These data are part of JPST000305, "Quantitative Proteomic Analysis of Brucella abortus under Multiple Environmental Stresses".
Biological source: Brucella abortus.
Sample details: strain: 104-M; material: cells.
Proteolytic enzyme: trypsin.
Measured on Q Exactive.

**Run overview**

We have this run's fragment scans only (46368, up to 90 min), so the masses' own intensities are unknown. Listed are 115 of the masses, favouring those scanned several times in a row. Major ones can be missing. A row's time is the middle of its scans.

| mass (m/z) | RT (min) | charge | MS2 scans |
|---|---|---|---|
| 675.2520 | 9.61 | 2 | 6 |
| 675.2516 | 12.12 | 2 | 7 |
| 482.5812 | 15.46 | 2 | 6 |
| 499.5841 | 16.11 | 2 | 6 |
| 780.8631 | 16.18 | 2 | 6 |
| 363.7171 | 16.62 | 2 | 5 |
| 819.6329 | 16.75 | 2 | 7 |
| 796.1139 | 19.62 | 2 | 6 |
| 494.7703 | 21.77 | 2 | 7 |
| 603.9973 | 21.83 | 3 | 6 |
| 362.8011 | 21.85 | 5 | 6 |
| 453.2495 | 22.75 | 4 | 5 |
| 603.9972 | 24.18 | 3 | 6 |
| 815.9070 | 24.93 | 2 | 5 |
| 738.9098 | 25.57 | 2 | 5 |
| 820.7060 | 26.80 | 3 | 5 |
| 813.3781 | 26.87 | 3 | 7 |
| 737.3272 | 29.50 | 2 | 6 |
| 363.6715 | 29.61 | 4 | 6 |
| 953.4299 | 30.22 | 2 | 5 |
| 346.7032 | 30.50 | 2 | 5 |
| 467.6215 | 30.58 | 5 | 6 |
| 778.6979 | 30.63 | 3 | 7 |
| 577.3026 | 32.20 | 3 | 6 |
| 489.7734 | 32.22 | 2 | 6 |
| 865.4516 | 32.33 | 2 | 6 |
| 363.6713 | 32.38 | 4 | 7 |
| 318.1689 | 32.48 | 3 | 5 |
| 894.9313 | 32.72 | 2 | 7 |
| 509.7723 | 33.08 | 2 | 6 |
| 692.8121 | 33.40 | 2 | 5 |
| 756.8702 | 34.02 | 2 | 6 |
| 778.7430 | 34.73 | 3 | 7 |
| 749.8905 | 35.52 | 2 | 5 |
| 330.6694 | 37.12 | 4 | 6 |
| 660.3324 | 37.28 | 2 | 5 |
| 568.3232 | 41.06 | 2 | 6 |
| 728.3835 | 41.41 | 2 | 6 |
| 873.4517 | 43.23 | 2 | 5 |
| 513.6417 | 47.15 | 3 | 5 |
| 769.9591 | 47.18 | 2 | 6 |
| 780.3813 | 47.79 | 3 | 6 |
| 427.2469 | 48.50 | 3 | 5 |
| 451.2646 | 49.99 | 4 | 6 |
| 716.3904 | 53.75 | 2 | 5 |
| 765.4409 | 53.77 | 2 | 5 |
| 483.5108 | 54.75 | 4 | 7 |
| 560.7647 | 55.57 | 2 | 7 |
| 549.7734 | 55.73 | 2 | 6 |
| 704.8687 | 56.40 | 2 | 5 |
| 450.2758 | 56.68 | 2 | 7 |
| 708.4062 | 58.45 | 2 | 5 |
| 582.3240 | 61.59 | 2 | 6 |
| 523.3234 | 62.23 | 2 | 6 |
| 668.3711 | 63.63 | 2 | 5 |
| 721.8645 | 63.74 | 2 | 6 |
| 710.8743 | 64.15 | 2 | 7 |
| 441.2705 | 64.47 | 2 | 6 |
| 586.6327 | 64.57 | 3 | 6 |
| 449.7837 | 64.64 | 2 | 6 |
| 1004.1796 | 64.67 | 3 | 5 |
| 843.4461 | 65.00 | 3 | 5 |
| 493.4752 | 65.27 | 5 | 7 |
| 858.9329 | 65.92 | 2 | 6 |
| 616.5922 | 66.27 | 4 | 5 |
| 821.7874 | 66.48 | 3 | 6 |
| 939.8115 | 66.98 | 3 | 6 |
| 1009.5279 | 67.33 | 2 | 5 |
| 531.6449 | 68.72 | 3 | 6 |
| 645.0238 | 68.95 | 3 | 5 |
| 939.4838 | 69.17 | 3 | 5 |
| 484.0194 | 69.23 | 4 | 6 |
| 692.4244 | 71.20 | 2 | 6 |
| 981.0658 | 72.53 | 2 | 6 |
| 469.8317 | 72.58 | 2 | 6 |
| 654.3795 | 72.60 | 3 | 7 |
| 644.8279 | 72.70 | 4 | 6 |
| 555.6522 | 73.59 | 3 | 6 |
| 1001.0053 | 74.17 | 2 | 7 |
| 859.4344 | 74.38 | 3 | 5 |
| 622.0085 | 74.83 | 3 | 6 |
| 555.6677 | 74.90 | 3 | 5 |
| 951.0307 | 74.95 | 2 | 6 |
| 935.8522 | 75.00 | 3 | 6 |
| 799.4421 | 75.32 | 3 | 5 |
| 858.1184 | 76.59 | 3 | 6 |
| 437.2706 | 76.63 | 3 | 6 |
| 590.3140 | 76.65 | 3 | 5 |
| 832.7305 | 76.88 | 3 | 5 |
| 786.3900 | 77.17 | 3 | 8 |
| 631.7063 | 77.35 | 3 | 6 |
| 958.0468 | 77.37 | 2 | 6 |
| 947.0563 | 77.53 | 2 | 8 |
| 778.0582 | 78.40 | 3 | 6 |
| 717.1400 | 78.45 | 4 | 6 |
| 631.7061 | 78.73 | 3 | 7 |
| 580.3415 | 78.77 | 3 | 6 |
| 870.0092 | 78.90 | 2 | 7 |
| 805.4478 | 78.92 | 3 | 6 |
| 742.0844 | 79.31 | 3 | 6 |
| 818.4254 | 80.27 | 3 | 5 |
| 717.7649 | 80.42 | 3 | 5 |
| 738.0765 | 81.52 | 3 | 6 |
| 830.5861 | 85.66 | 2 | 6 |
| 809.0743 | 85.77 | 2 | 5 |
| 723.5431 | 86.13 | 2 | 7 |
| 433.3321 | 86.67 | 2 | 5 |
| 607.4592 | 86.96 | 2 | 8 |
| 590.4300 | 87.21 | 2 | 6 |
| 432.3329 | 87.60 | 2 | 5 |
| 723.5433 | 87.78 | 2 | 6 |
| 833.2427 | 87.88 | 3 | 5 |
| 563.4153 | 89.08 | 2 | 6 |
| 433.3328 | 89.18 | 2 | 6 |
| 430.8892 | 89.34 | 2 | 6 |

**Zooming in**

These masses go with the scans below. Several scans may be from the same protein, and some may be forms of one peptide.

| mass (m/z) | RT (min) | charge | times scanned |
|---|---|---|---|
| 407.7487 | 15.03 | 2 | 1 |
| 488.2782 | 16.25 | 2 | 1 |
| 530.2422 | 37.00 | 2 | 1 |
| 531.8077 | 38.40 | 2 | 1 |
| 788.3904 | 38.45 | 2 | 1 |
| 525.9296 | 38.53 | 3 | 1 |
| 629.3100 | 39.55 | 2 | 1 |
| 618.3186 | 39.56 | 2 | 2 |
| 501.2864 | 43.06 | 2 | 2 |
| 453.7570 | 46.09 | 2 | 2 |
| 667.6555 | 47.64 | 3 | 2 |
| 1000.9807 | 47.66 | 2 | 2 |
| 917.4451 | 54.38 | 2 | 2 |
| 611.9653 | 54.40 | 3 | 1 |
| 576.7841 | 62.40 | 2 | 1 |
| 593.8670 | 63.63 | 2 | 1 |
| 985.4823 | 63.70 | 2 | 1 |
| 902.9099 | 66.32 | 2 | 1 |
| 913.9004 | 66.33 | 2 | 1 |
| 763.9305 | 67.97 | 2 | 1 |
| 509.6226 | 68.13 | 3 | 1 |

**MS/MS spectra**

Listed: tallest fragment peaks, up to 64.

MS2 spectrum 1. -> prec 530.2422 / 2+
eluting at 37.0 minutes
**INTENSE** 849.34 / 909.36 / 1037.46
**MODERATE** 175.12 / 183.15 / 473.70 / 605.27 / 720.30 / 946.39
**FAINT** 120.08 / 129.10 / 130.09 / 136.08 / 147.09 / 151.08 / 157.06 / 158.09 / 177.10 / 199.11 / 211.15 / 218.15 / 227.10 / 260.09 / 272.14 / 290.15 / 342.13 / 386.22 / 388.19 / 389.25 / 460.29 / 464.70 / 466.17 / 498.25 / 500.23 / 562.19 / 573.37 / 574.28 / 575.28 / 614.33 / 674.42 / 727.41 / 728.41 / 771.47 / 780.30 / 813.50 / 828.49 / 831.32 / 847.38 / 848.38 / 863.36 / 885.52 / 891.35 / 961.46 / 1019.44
Identified fragments:
ion	m/z
y1	175.12
y2	290.15
y4	605.27
y5	720.30
y6	849.34
y7	946.39
y7++	473.70
b2	211.15
y1-NH3	158.09
y2-H2O	272.14
y6-H2O	831.32
y7-H2O++	464.70
a2	183.15
int PE-CO	199.11
int PE	227.10
int PED	342.13
Leading candidate: LPEDWEDR (secure)
From: Arginine--tRNA ligase (argS, Q57DN0)

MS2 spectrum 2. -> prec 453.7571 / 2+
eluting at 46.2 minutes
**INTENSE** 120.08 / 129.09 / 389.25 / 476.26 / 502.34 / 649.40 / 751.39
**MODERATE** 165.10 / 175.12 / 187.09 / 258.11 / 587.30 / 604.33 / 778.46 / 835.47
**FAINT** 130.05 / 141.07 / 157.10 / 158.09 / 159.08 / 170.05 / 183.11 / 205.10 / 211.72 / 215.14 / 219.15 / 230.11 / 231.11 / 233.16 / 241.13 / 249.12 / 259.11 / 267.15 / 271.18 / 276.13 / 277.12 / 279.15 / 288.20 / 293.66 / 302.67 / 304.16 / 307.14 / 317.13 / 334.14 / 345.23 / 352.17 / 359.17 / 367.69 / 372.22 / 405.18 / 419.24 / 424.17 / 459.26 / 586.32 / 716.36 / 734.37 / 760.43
Identified fragments:
ion	m/z
y1	175.12
y2	288.20
y3	389.25
y4	502.34
y5	649.40
y6	778.46
y7	835.47
b3	258.11
b4	405.18
y1-NH3	158.09
y2-NH3	271.18
y3-NH3	372.22
y6-H2O	760.43
a3	230.11
int IT	215.14
int EF-CO	249.12
int EF-H2O	259.11
int EF	277.12
int GEF	334.14
immonium F	120.08
Leading candidate: AGEFITLR (secure)
From: Arginine--tRNA ligase (argS, Q57DN0)
Likely co-fragmented peptide: GVFQGMIR (2+), giving b2 157.10, b3 304.16, y3 419.24, y4 476.26, y5 604.33, y6 751.39

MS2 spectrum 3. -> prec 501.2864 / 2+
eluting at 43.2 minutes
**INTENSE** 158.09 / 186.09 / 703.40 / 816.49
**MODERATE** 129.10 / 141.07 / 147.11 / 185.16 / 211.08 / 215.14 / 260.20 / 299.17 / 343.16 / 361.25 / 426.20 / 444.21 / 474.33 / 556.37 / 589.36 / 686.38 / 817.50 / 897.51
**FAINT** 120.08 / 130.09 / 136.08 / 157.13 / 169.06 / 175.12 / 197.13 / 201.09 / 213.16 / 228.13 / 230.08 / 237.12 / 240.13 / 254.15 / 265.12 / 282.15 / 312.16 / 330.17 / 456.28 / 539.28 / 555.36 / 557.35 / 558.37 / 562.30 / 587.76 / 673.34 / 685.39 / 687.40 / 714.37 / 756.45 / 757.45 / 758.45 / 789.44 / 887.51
Identified fragments:
ion	m/z
y1	147.11
y2	260.20
y3	361.25
y4	474.33
y5	589.36
y6	703.40
y7	816.49
y8	887.51
b2	186.09
b3	299.17
y1-H2O	129.10
y1-NH3	130.09
y6-H2O	685.39
y6-NH3	686.38
b2-NH3	169.06
b3-NH3	282.15
a2	158.09
int LT-H2O	197.13
int LT	215.14
int IN	228.13
int ND	230.08
int DLT-H2O	312.16
int DLT	330.17
int IND	343.16
int NDLT	444.21
Leading candidate: NAINDLTLK (secure)
From: Arginine--tRNA ligase (argS, Q57DN0)

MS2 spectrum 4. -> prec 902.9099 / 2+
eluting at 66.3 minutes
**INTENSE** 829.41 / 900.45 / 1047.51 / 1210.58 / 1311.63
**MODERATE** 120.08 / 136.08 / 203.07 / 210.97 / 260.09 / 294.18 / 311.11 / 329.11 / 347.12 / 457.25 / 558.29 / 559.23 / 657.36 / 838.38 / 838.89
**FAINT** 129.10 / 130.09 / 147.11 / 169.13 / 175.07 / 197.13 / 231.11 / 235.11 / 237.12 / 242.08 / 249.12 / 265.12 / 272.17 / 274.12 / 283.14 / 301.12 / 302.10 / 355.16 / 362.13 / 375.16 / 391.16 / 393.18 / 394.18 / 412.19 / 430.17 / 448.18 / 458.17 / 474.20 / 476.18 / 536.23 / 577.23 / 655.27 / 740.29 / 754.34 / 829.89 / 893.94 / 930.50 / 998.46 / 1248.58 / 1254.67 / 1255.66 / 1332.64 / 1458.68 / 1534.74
Identified fragments:
ion	m/z
y1	147.11
y2	294.18
y3	457.25
y4	558.29
y5	657.36
y7	829.41
y8	900.45
y9	1047.51
y10	1210.58
y11	1311.63
y12	1458.68
b2	203.07
b3	260.09
b4	347.12
y1-H2O	129.10
y1-NH3	130.09
b3-H2O	242.08
b4-H2O	329.11
b5-H2O	476.18
b6-H2O	577.23
b7-H2O	740.29
a2	175.07
int FT-H2O	231.11
int SF	235.11
int TY-CO	237.12
int FT	249.12
int TY	265.12
int FAGD	391.16
int GSFT	393.18
immonium F	120.08
immonium Y	136.08
Leading candidate: SDGSFTYFAGDVTYFK (secure)
From: Arginine--tRNA ligase (argS, Q57DN0)

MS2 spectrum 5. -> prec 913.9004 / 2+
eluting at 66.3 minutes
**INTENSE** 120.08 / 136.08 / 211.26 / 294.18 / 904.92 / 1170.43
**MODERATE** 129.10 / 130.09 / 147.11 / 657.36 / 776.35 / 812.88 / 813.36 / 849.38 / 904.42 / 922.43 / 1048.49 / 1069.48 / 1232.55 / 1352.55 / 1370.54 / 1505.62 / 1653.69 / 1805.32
Against scan 4, this peptide measures about 21.98 Da heavier. Recurring here: that scan's y1, y2 and y5. Shifted by that mass: scan 4's y8 to 922.43, y9 to 1069.48, y10 to 1232.55.
Identified fragments:
ion	m/z
y1	147.11
y2	294.18
y5	657.36
y8	922.43
y9	1069.48
y10	1232.55
y14++	812.88
b11	1170.43
b13	1370.54
y1-H2O	129.10
y1-NH3	130.09
y6-H2O	776.35
y8-H2O	904.42
b13-H2O	1352.55
immonium F	120.08
immonium Y	136.08
Leading candidate: SDGSFTYFAGDVTYFK + a sodium ion in place of a proton (+21.982 Da) (site open) (probable)
From: Arginine--tRNA ligase (argS, Q57DN0)

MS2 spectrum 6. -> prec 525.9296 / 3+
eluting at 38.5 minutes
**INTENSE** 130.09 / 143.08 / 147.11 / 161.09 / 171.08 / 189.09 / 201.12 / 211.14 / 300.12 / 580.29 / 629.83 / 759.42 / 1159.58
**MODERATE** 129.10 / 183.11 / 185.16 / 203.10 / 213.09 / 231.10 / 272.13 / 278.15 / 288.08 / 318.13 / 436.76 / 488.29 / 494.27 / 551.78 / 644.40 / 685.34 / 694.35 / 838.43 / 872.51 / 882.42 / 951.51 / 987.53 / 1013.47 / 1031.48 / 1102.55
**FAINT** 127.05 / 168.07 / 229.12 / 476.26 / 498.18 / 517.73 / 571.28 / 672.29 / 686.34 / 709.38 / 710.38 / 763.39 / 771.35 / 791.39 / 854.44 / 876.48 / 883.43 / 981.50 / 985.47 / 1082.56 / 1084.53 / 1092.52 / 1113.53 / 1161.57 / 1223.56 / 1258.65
Identified fragments:
ion	m/z
y1	147.11
y2	278.15
y4	488.29
y5	644.40
y6	759.42
y7	872.51
y7++	436.76
y8	987.53
y8++	494.27
y9	1102.55
y9++	551.78
y10	1159.58
y10++	580.29
y11	1258.65
y11++	629.83
y12++	694.35
b2	189.09
b3	318.13
y1-H2O	129.10
y1-NH3	130.09
y10-H2O++	571.28
y12-H2O++	685.34
b2-H2O	171.08
b3-H2O	300.12
a2	161.09
int EV-CO	201.12
int TE-CO	203.10
int TE-H2O	213.09
int EV	229.12
int TE	231.10
int VGD	272.13
int GDD	288.08
Leading candidate: STEVGDDIDRPLMK (secure)
From: Arginine--tRNA ligase (argS, Q57DN0)

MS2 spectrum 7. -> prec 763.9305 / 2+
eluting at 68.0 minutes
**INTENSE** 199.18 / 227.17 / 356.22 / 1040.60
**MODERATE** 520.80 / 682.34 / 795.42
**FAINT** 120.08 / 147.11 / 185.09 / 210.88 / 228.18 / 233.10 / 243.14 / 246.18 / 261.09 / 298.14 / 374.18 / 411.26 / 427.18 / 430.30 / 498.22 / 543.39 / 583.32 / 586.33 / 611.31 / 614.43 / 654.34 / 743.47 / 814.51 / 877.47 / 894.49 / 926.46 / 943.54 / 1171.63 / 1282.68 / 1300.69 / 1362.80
Identified fragments:
ion	m/z
y2	246.18
y4	430.30
y5	543.39
y6	614.43
y7	743.47
y8	814.51
y9	943.54
y10	1040.60
y10++	520.80
y11	1171.63
y11++	586.33
y12	1300.69
b3	356.22
y12-H2O	1282.68
a2	199.18
int EM-CO	233.10
int LE	243.14
int EM	261.09
int PEA	298.14
int LEM	374.18
int PEAE	427.18
int PEAEA	498.22
int PEAEAL	611.31
Leading candidate: LLEMPEAEALAIVK (secure)
From: Arginine--tRNA ligase (argS, Q57DN0)

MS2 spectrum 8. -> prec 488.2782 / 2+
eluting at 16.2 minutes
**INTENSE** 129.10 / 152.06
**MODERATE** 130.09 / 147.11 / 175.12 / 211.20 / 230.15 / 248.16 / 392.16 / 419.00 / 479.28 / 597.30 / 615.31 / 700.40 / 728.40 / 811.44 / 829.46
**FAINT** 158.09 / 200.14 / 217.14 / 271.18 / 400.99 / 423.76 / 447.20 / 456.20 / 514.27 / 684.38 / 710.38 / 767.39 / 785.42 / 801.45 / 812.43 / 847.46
Identified fragments:
ion	m/z
y1	147.11
y2	248.16
y7++	423.76
b4	514.27
b5	615.31
b6	728.40
y1-H2O	129.10
y1-NH3	130.09
y2-H2O	230.15
b5-H2O	597.30
b6-H2O	710.38
b7-H2O	811.44
b7-NH3	812.43
a6	700.40
p-H2O++	479.28
Leading candidate: EREVTLTK (probable)

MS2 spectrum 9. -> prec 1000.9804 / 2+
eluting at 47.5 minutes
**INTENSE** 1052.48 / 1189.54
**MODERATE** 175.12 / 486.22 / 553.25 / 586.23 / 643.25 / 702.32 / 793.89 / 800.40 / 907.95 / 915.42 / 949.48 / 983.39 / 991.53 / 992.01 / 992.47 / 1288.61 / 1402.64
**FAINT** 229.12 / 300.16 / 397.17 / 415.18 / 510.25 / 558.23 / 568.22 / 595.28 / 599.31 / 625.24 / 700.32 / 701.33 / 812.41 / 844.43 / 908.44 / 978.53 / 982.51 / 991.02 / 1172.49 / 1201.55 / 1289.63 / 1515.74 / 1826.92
Identified fragments:
ion	m/z
y1	175.12
y5	701.33
y6	800.40
y7	915.42
y8	1052.48
y9	1189.54
y9++	595.28
y10	1288.61
y11	1402.64
y12	1515.74
y13++	793.89
y15++	907.95
b3	300.16
b4	415.18
b5	486.22
b6	599.31
b8	812.41
b9	949.48
b11	1201.55
b4-H2O	397.17
p-NH3++	992.47
int DL	229.12
Leading candidate: ADLDALNVHHDVFYSER (secure)
From: Arginine--tRNA ligase (argS, Q57DN0)

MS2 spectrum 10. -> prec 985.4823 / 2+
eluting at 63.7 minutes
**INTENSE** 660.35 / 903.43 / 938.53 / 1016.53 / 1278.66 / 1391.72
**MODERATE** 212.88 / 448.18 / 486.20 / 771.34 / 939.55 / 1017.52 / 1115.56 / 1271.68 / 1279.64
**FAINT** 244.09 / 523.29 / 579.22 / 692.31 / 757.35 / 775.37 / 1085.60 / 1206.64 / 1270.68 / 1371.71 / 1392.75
Identified fragments:
ion	m/z
y5	523.29
y6	660.35
y7	775.37
y9	903.43
y10	1016.53
y11	1115.56
y12	1278.66
y13	1391.72
b4	448.18
b5	579.22
b6	692.31
y7-H2O	757.35
int NE	244.09
Leading candidate: GFNEMIYVLGADHGGYVK (secure)
From: Arginine--tRNA ligase (argS, Q57DN0)

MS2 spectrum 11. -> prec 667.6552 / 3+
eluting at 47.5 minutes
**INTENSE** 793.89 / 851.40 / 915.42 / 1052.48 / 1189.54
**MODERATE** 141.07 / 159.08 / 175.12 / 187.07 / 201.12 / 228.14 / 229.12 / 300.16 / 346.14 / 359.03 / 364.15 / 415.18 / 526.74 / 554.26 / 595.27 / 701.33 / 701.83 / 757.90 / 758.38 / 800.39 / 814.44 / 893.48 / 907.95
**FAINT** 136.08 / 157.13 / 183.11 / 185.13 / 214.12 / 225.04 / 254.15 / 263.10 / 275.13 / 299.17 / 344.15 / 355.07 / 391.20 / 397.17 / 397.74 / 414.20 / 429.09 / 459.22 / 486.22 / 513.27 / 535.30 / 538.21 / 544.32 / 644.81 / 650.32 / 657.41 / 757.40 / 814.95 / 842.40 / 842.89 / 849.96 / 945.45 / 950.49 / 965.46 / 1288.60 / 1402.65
The same neutral mass as scan 9, in a different charge state and at about the same time. The peaks in common include scan 9's y7, y8, y9, y9++, y10, y11, y13++ and y15++.
Identified fragments:
ion	m/z
y1	175.12
y3	391.20
y4	554.26
y5	701.33
y6	800.39
y7	915.42
y8	1052.48
y8++	526.74
y9	1189.54
y9++	595.27
y10	1288.60
y10++	644.81
y11	1402.65
y11++	701.83
y12++	758.38
y13++	793.89
y14++	851.40
y15++	907.95
y16++	965.46
b2	187.07
b3	300.16
b4	415.18
b5	486.22
y14-H2O++	842.40
y14-NH3++	842.89
b4-H2O	397.17
a2	159.08
int AL-CO	157.13
int AL	185.13
int DL-CO	201.12
int NV	214.12
int LN	228.14
int DL	229.12
int HH	275.13
int ALN	299.17
int DLD	344.15
int DALN	414.20
immonium Y	136.08
Leading candidate: ADLDALNVHHDVFYSER (secure)
From: Arginine--tRNA ligase (argS, Q57DN0)

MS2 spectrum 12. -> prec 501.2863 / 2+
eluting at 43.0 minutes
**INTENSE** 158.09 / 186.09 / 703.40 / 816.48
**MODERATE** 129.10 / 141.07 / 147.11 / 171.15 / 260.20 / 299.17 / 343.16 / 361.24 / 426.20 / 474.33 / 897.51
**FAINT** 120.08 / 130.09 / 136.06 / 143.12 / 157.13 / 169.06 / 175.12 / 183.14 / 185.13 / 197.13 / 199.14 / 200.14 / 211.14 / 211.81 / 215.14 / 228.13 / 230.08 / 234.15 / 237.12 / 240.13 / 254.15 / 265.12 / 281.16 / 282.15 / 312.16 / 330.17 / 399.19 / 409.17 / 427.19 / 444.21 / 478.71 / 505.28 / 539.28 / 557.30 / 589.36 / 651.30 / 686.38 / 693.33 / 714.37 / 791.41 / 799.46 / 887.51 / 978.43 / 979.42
The same precursor as scan 3 and at about the same time. Recurring here: scan 3's y1, y2, y3, y4, y5, y6, y7 and y8.
Identified fragments:
ion	m/z
y1	147.11
y2	260.20
y3	361.24
y4	474.33
y5	589.36
y6	703.40
y7	816.48
y8	887.51
b2	186.09
b3	299.17
y1-H2O	129.10
y1-NH3	130.09
y6-NH3	686.38
y7-NH3	799.46
b2-NH3	169.06
b3-H2O	281.16
b3-NH3	282.15
a2	158.09
int AI-CO	157.13
int AI	185.13
int LT-H2O	197.13
int IN-CO	200.14
int LT	215.14
int IN	228.13
int ND	230.08
int DLT-H2O	312.16
int DLT	330.17
int IND	343.16
int NDLT	444.21
Leading candidate: NAINDLTLK (secure)
From: Arginine--tRNA ligase (argS, Q57DN0)

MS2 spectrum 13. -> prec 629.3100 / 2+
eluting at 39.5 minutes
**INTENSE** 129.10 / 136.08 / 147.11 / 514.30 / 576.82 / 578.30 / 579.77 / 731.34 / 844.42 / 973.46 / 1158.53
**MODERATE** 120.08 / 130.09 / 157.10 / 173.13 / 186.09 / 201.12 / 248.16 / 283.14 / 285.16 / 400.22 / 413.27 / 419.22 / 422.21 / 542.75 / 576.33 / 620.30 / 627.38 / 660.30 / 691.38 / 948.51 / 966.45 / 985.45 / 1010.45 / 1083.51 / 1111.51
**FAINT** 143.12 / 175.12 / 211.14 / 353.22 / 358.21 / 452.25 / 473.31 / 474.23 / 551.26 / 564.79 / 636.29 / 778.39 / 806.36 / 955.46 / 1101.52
Identified fragments:
ion	m/z
y1	147.11
y2	248.16
y4	452.25
y6	660.30
y7	731.34
y8	844.42
y9	973.46
y10	1101.52
y10++	551.26
y11	1158.53
y11++	579.77
b2	157.10
b3	285.16
b8	806.36
b10	1010.45
b11	1111.51
y1-NH3	130.09
y9-H2O	955.46
y10-H2O	1083.51
y10-NH3++	542.75
a2	129.10
p-H2O++	620.30
int GQ	186.09
immonium F	120.08
Leading candidate: VGQELAGEFGTK, carrying a sodium ion in place of a proton (+21.982 Da) at an undetermined site (probable)
From: Arginine--tRNA ligase (argS, Q57DN0)

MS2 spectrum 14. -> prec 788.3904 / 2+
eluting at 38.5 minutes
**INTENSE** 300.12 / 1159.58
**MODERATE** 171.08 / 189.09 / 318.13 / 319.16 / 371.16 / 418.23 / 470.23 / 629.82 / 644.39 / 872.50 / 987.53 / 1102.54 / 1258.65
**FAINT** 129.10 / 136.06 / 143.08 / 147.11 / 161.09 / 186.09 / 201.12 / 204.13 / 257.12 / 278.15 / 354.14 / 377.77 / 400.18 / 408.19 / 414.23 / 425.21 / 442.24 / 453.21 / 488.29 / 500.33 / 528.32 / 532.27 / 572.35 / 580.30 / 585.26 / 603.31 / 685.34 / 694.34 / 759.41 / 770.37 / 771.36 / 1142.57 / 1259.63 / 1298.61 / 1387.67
The same neutral mass as scan 6, at another charge and at about the same time. Recurring here: that scan's y7, y8, y9, y10, y10++, y11, y11++ and y12++.
Identified fragments:
ion	m/z
y1	147.11
y2	278.15
y4	488.29
y5	644.39
y6	759.41
y7	872.50
y8	987.53
y9	1102.54
y10	1159.58
y10++	580.30
y11	1258.65
y11++	629.82
y12	1387.67
y12++	694.34
b2	189.09
b3	318.13
b12	1298.61
y1-H2O	129.10
y10-NH3	1142.57
y12-H2O++	685.34
b2-H2O	171.08
b3-H2O	300.12
a2	161.09
Leading candidate: STEVGDDIDRPLMK (secure)
From: Arginine--tRNA ligase (argS, Q57DN0)

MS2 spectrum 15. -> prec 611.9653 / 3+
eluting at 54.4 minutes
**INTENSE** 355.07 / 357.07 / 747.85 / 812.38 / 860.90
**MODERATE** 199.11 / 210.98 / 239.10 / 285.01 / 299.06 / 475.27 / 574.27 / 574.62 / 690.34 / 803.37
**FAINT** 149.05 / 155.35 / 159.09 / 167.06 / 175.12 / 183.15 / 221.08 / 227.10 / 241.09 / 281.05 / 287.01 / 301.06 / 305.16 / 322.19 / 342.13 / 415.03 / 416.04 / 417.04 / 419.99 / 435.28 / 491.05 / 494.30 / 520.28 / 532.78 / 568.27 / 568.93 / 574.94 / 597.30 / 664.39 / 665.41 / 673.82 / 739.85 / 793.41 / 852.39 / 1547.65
Identified fragments:
ion	m/z
y1	175.12
y2	322.19
y3	435.28
y5	664.39
y6	793.41
y7++	475.27
y8++	532.78
y9++	597.30
y10++	690.34
y11++	747.85
y12++	812.38
y13++	860.90
y13+++	574.27
y2-NH3	305.16
y12-H2O++	803.37
y13-NH3++	852.39
a2	183.15
int PE-CO	199.11
int PE	227.10
int PED	342.13
immonium W	159.09
Leading candidate: LPEDWEDREQTLFR (secure)
From: Arginine--tRNA ligase (argS, Q57DN0)

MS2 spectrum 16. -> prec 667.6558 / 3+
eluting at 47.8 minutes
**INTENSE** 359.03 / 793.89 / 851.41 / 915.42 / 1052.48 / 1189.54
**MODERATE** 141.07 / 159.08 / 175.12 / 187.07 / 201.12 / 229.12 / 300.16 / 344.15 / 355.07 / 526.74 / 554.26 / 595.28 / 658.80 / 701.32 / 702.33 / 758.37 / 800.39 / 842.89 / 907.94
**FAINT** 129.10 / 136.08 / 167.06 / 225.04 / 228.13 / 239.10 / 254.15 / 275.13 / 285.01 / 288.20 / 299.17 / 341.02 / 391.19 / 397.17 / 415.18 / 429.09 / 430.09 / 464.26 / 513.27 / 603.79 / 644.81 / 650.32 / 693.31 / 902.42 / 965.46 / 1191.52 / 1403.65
Same neutral mass as scan 9, in a different charge state and at about the same time. Recurring here: scan 9's y5, y6, y7, y8, y9, y9++, y13++ and y15++.
Identified fragments:
ion	m/z
y1	175.12
y3	391.19
y4	554.26
y5	701.32
y6	800.39
y7	915.42
y8	1052.48
y8++	526.74
y9	1189.54
y9++	595.28
y10++	644.81
y12++	758.37
y13++	793.89
y14++	851.41
y15++	907.94
y16++	965.46
b2	187.07
b3	300.16
b4	415.18
y11-NH3++	693.31
y14-NH3++	842.89
b4-H2O	397.17
a2	159.08
int DL-CO	201.12
int LN	228.13
int DL	229.12
int HH	275.13
int ALN	299.17
int DLD	344.15
int LNVH	464.26
immonium Y	136.08
Leading candidate: ADLDALNVHHDVFYSER (secure)
From: Arginine--tRNA ligase (argS, Q57DN0)

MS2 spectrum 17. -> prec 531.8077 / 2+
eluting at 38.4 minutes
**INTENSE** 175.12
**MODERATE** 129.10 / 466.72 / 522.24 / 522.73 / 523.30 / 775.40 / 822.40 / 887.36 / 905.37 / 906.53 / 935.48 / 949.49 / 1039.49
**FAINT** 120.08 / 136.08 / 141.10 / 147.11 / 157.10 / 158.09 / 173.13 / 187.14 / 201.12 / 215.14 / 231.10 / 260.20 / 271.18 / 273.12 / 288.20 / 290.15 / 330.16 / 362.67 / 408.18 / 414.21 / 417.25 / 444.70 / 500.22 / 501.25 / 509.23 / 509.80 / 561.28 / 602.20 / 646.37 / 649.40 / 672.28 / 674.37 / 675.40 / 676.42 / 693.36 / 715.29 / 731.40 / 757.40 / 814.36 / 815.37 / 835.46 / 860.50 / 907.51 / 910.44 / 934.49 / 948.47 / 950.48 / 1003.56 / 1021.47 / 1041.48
Relative to scan 2, this peptide measures about 156.10 Da heavier. The peaks in common include scan 2's y1, y2, y5 and y7. Moved by the same mass: that scan's b3 to 414.21 (b4 here), b4 to 561.28 (b5 here).
Identified fragments:
ion	m/z
y1	175.12
y2	288.20
y5	649.40
y7	835.46
b4	414.21
b5	561.28
b6	674.37
b7	775.40
y1-NH3	158.09
y2-NH3	271.18
b7-H2O	757.40
a6	646.37
p-NH3++	523.30
immonium F	120.08
Leading candidate: RAGEFITLR (secure)
From: Arginine--tRNA ligase (argS, Q57DN0)

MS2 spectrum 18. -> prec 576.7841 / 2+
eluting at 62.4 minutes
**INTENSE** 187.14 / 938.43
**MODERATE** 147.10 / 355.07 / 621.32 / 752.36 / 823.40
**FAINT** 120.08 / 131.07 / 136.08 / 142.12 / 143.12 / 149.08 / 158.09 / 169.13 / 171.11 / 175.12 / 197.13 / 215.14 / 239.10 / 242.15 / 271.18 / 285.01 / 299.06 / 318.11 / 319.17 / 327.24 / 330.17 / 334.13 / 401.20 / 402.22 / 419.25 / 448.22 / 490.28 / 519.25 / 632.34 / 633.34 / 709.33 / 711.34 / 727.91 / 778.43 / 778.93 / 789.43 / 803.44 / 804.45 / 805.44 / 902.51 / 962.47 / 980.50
Identified fragments:
ion	m/z
y1	175.12
y3	419.25
y4	490.28
y5	621.32
y6	752.36
y7	823.40
y8	938.43
b2	215.14
b3	330.17
b4	401.20
y1-NH3	158.09
y2-NH3	271.18
y3-NH3	402.22
b2-H2O	197.13
a2	187.14
int DAM	318.11
int AMM	334.13
Leading candidate: TIDAMMAMIR (secure)
From: Arginine--tRNA ligase (argS, Q57DN0)

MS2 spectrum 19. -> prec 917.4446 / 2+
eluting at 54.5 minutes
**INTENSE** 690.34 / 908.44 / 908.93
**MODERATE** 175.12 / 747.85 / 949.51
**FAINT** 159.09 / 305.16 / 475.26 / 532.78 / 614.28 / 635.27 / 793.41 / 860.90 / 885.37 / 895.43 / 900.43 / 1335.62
The same neutral mass as scan 15, in a different charge state and at about the same time. Recurring here: that scan's y1, y6, y7++, y8++, y10++, y11++ and y13++.
Identified fragments:
ion	m/z
y1	175.12
y6	793.41
y7	949.51
y7++	475.26
y8++	532.78
y10++	690.34
y11++	747.85
y13++	860.90
b7	885.37
y2-NH3	305.16
p-H2O++	908.44
p-NH3++	908.93
immonium W	159.09
Leading candidate: LPEDWEDREQTLFR (secure)
From: Arginine--tRNA ligase (argS, Q57DN0)

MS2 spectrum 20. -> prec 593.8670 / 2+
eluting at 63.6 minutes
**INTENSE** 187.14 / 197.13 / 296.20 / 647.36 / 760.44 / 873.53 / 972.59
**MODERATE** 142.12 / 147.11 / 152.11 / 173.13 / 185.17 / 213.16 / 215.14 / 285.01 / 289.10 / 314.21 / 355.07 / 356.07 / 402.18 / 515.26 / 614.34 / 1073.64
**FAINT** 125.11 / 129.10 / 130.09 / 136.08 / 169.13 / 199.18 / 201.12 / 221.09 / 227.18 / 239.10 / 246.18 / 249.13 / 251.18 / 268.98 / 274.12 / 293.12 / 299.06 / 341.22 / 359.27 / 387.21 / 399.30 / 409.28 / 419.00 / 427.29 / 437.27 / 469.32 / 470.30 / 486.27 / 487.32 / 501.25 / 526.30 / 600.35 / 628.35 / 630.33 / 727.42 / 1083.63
Identified fragments:
ion	m/z
y1	147.11
y2	246.18
y3	359.27
y4	487.32
y5	647.36
y6	760.44
y7	873.53
y8	972.59
y9	1073.64
b2	215.14
b3	314.21
b4	427.29
y1-H2O	129.10
y1-NH3	130.09
y4-H2O	469.32
y4-NH3	470.30
y5-NH3	630.33
b2-H2O	197.13
b3-H2O	296.20
b4-H2O	409.28
a2	187.14
int TV-CO	173.13
int VL-CO	185.17
int LL-CO	199.18
int TV	201.12
int VL	213.16
int LL	227.18
int LC(cam)	274.12
int C(cam)Q	289.10
int QLV	341.22
int LLC(cam)	387.21
int LC(cam)Q	402.18
int C(cam)QLV	501.25
int LLC(cam)Q	515.26
Leading candidate: LTVLLC(cam)QLVK (secure)
From: Arginine--tRNA ligase (argS, Q57DN0)

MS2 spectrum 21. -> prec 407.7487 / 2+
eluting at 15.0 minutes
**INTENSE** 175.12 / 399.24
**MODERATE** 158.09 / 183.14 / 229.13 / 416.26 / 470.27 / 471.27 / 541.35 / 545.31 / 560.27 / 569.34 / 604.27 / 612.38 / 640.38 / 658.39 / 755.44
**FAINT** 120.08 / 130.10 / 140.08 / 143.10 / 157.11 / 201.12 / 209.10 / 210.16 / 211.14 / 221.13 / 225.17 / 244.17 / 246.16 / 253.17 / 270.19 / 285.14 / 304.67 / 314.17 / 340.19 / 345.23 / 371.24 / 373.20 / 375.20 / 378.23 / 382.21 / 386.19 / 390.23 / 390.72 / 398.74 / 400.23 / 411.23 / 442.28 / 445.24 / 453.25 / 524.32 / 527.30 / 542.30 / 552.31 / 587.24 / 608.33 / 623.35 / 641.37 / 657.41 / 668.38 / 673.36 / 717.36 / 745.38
Identified fragments:
ion	m/z
y1	175.12
y2	246.16
y3	345.23
y4	416.26
y5	545.31
y6	658.39
b2	270.19
b3	399.24
b4	470.27
b5	569.34
b6	640.38
y1-NH3	158.09
y2-NH3	229.13
y5-H2O	527.30
y6-NH3	641.37
b2-NH3	253.17
b3-NH3	382.21
b4-NH3	453.25
b5-NH3	552.31
b6-NH3	623.35
a3	371.24
a4	442.28
a5	541.35
a6	612.38
p-H2O++	398.74
int LEA	314.17
Leading candidate: RLEAVAR (secure)
From: Arginine--tRNA ligase (argS, Q57DN0)

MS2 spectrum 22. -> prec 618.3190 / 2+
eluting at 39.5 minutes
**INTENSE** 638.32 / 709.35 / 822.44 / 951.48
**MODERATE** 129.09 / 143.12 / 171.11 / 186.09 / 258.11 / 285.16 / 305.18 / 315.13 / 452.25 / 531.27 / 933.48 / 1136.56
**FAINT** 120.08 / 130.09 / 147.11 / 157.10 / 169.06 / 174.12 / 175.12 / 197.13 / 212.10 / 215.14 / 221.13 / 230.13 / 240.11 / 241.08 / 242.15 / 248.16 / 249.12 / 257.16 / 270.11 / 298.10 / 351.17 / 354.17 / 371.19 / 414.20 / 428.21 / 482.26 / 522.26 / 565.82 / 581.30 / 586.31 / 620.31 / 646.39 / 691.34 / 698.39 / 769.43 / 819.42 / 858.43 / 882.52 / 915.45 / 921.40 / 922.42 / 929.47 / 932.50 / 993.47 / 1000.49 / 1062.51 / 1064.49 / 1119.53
Compared with scan 13, this peptide measures about 21.98 Da lighter. The peaks in common include that scan's b2, b3, y1, y2 and y4. Shifted by that mass: that scan's y6 to 638.32, y7 to 709.35, y8 to 822.44, y9 to 951.48, y11 to 1136.56.
Identified fragments:
ion	m/z
y1	147.11
y2	248.16
y3	305.18
y4	452.25
y5	581.30
y6	638.32
y7	709.35
y8	822.44
y9	951.48
y11	1136.56
b2	157.10
b3	285.16
b4	414.20
y1-NH3	130.09
y7-H2O	691.34
y10-NH3	1062.51
y10-H2O++	531.27
y11-NH3	1119.53
a3	257.16
int GQ	186.09
int LAG	242.15
int QE	258.11
int GQE	315.13
int QEL	371.19
immonium F	120.08
Leading candidate: VGQELAGEFGTK (secure)
From: Arginine--tRNA ligase (argS, Q57DN0)

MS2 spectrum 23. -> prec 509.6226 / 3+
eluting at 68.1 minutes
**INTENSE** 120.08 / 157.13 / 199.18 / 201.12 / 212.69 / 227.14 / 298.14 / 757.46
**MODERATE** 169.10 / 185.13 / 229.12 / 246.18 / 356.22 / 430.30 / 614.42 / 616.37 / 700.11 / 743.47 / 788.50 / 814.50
Same neutral mass as scan 7, at another charge and at about the same time. The peaks in common include that scan's b3, y2, y4, y6, y7 and y8.
Identified fragments:
ion	m/z
y2	246.18
y4	430.30
y6	614.42
y7	743.47
y8	814.50
b3	356.22
a2	199.18
int PEA	298.14
Leading candidate: LLEMPEAEALAIVK (probable)
From: Arginine--tRNA ligase (argS, Q57DN0)

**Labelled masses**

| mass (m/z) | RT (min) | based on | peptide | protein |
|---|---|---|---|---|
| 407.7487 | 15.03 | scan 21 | RLEAVAR | argS |
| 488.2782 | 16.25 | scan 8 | EREVTLTK | - |
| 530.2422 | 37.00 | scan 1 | LPEDWEDR | argS |
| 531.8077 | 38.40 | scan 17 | RAGEFITLR | argS |
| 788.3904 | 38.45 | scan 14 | STEVGDDIDRPLMK | argS |
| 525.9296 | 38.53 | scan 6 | STEVGDDIDRPLMK | argS |
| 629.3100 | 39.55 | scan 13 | VGQELAGEFGTK + a sodium ion in place of a proton (+21.982 Da) (site open) | argS |
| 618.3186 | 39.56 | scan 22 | VGQELAGEFGTK | argS |
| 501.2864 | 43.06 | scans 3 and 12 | NAINDLTLK | argS |
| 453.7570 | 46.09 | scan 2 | AGEFITLR | argS |
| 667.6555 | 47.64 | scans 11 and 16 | ADLDALNVHHDVFYSER | argS |
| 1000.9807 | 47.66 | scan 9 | ADLDALNVHHDVFYSER | argS |
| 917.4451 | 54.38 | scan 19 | LPEDWEDREQTLFR | argS |
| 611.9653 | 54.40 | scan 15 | LPEDWEDREQTLFR | argS |
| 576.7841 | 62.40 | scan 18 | TIDAMMAMIR | argS |
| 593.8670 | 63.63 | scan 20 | LTVLLC(cam)QLVK | argS |
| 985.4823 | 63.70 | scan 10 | GFNEMIYVLGADHGGYVK | argS |
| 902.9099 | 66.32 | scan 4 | SDGSFTYFAGDVTYFK | argS |
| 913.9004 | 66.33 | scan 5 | SDGSFTYFAGDVTYFK and a sodium ion in place of a proton (+21.982 Da), position not fixed by the fragments | argS |
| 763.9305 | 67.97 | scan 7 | LLEMPEAEALAIVK | argS |
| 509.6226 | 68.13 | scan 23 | LLEMPEAEALAIVK | argS |

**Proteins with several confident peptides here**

- Scans 1, 2, 3, 4, 5, 6, 7, 9, 10, 11, 12, 13, 14, 15, 16, 17, 18, 19, 20, 21, 22 and 23: 14 peptides of Arginine--tRNA ligase (argS, Q57DN0). These scans cover residues 210-235, 238-264, 276-284, 299-342, 348-372, 381-390 and 403-411 of its 585 residues.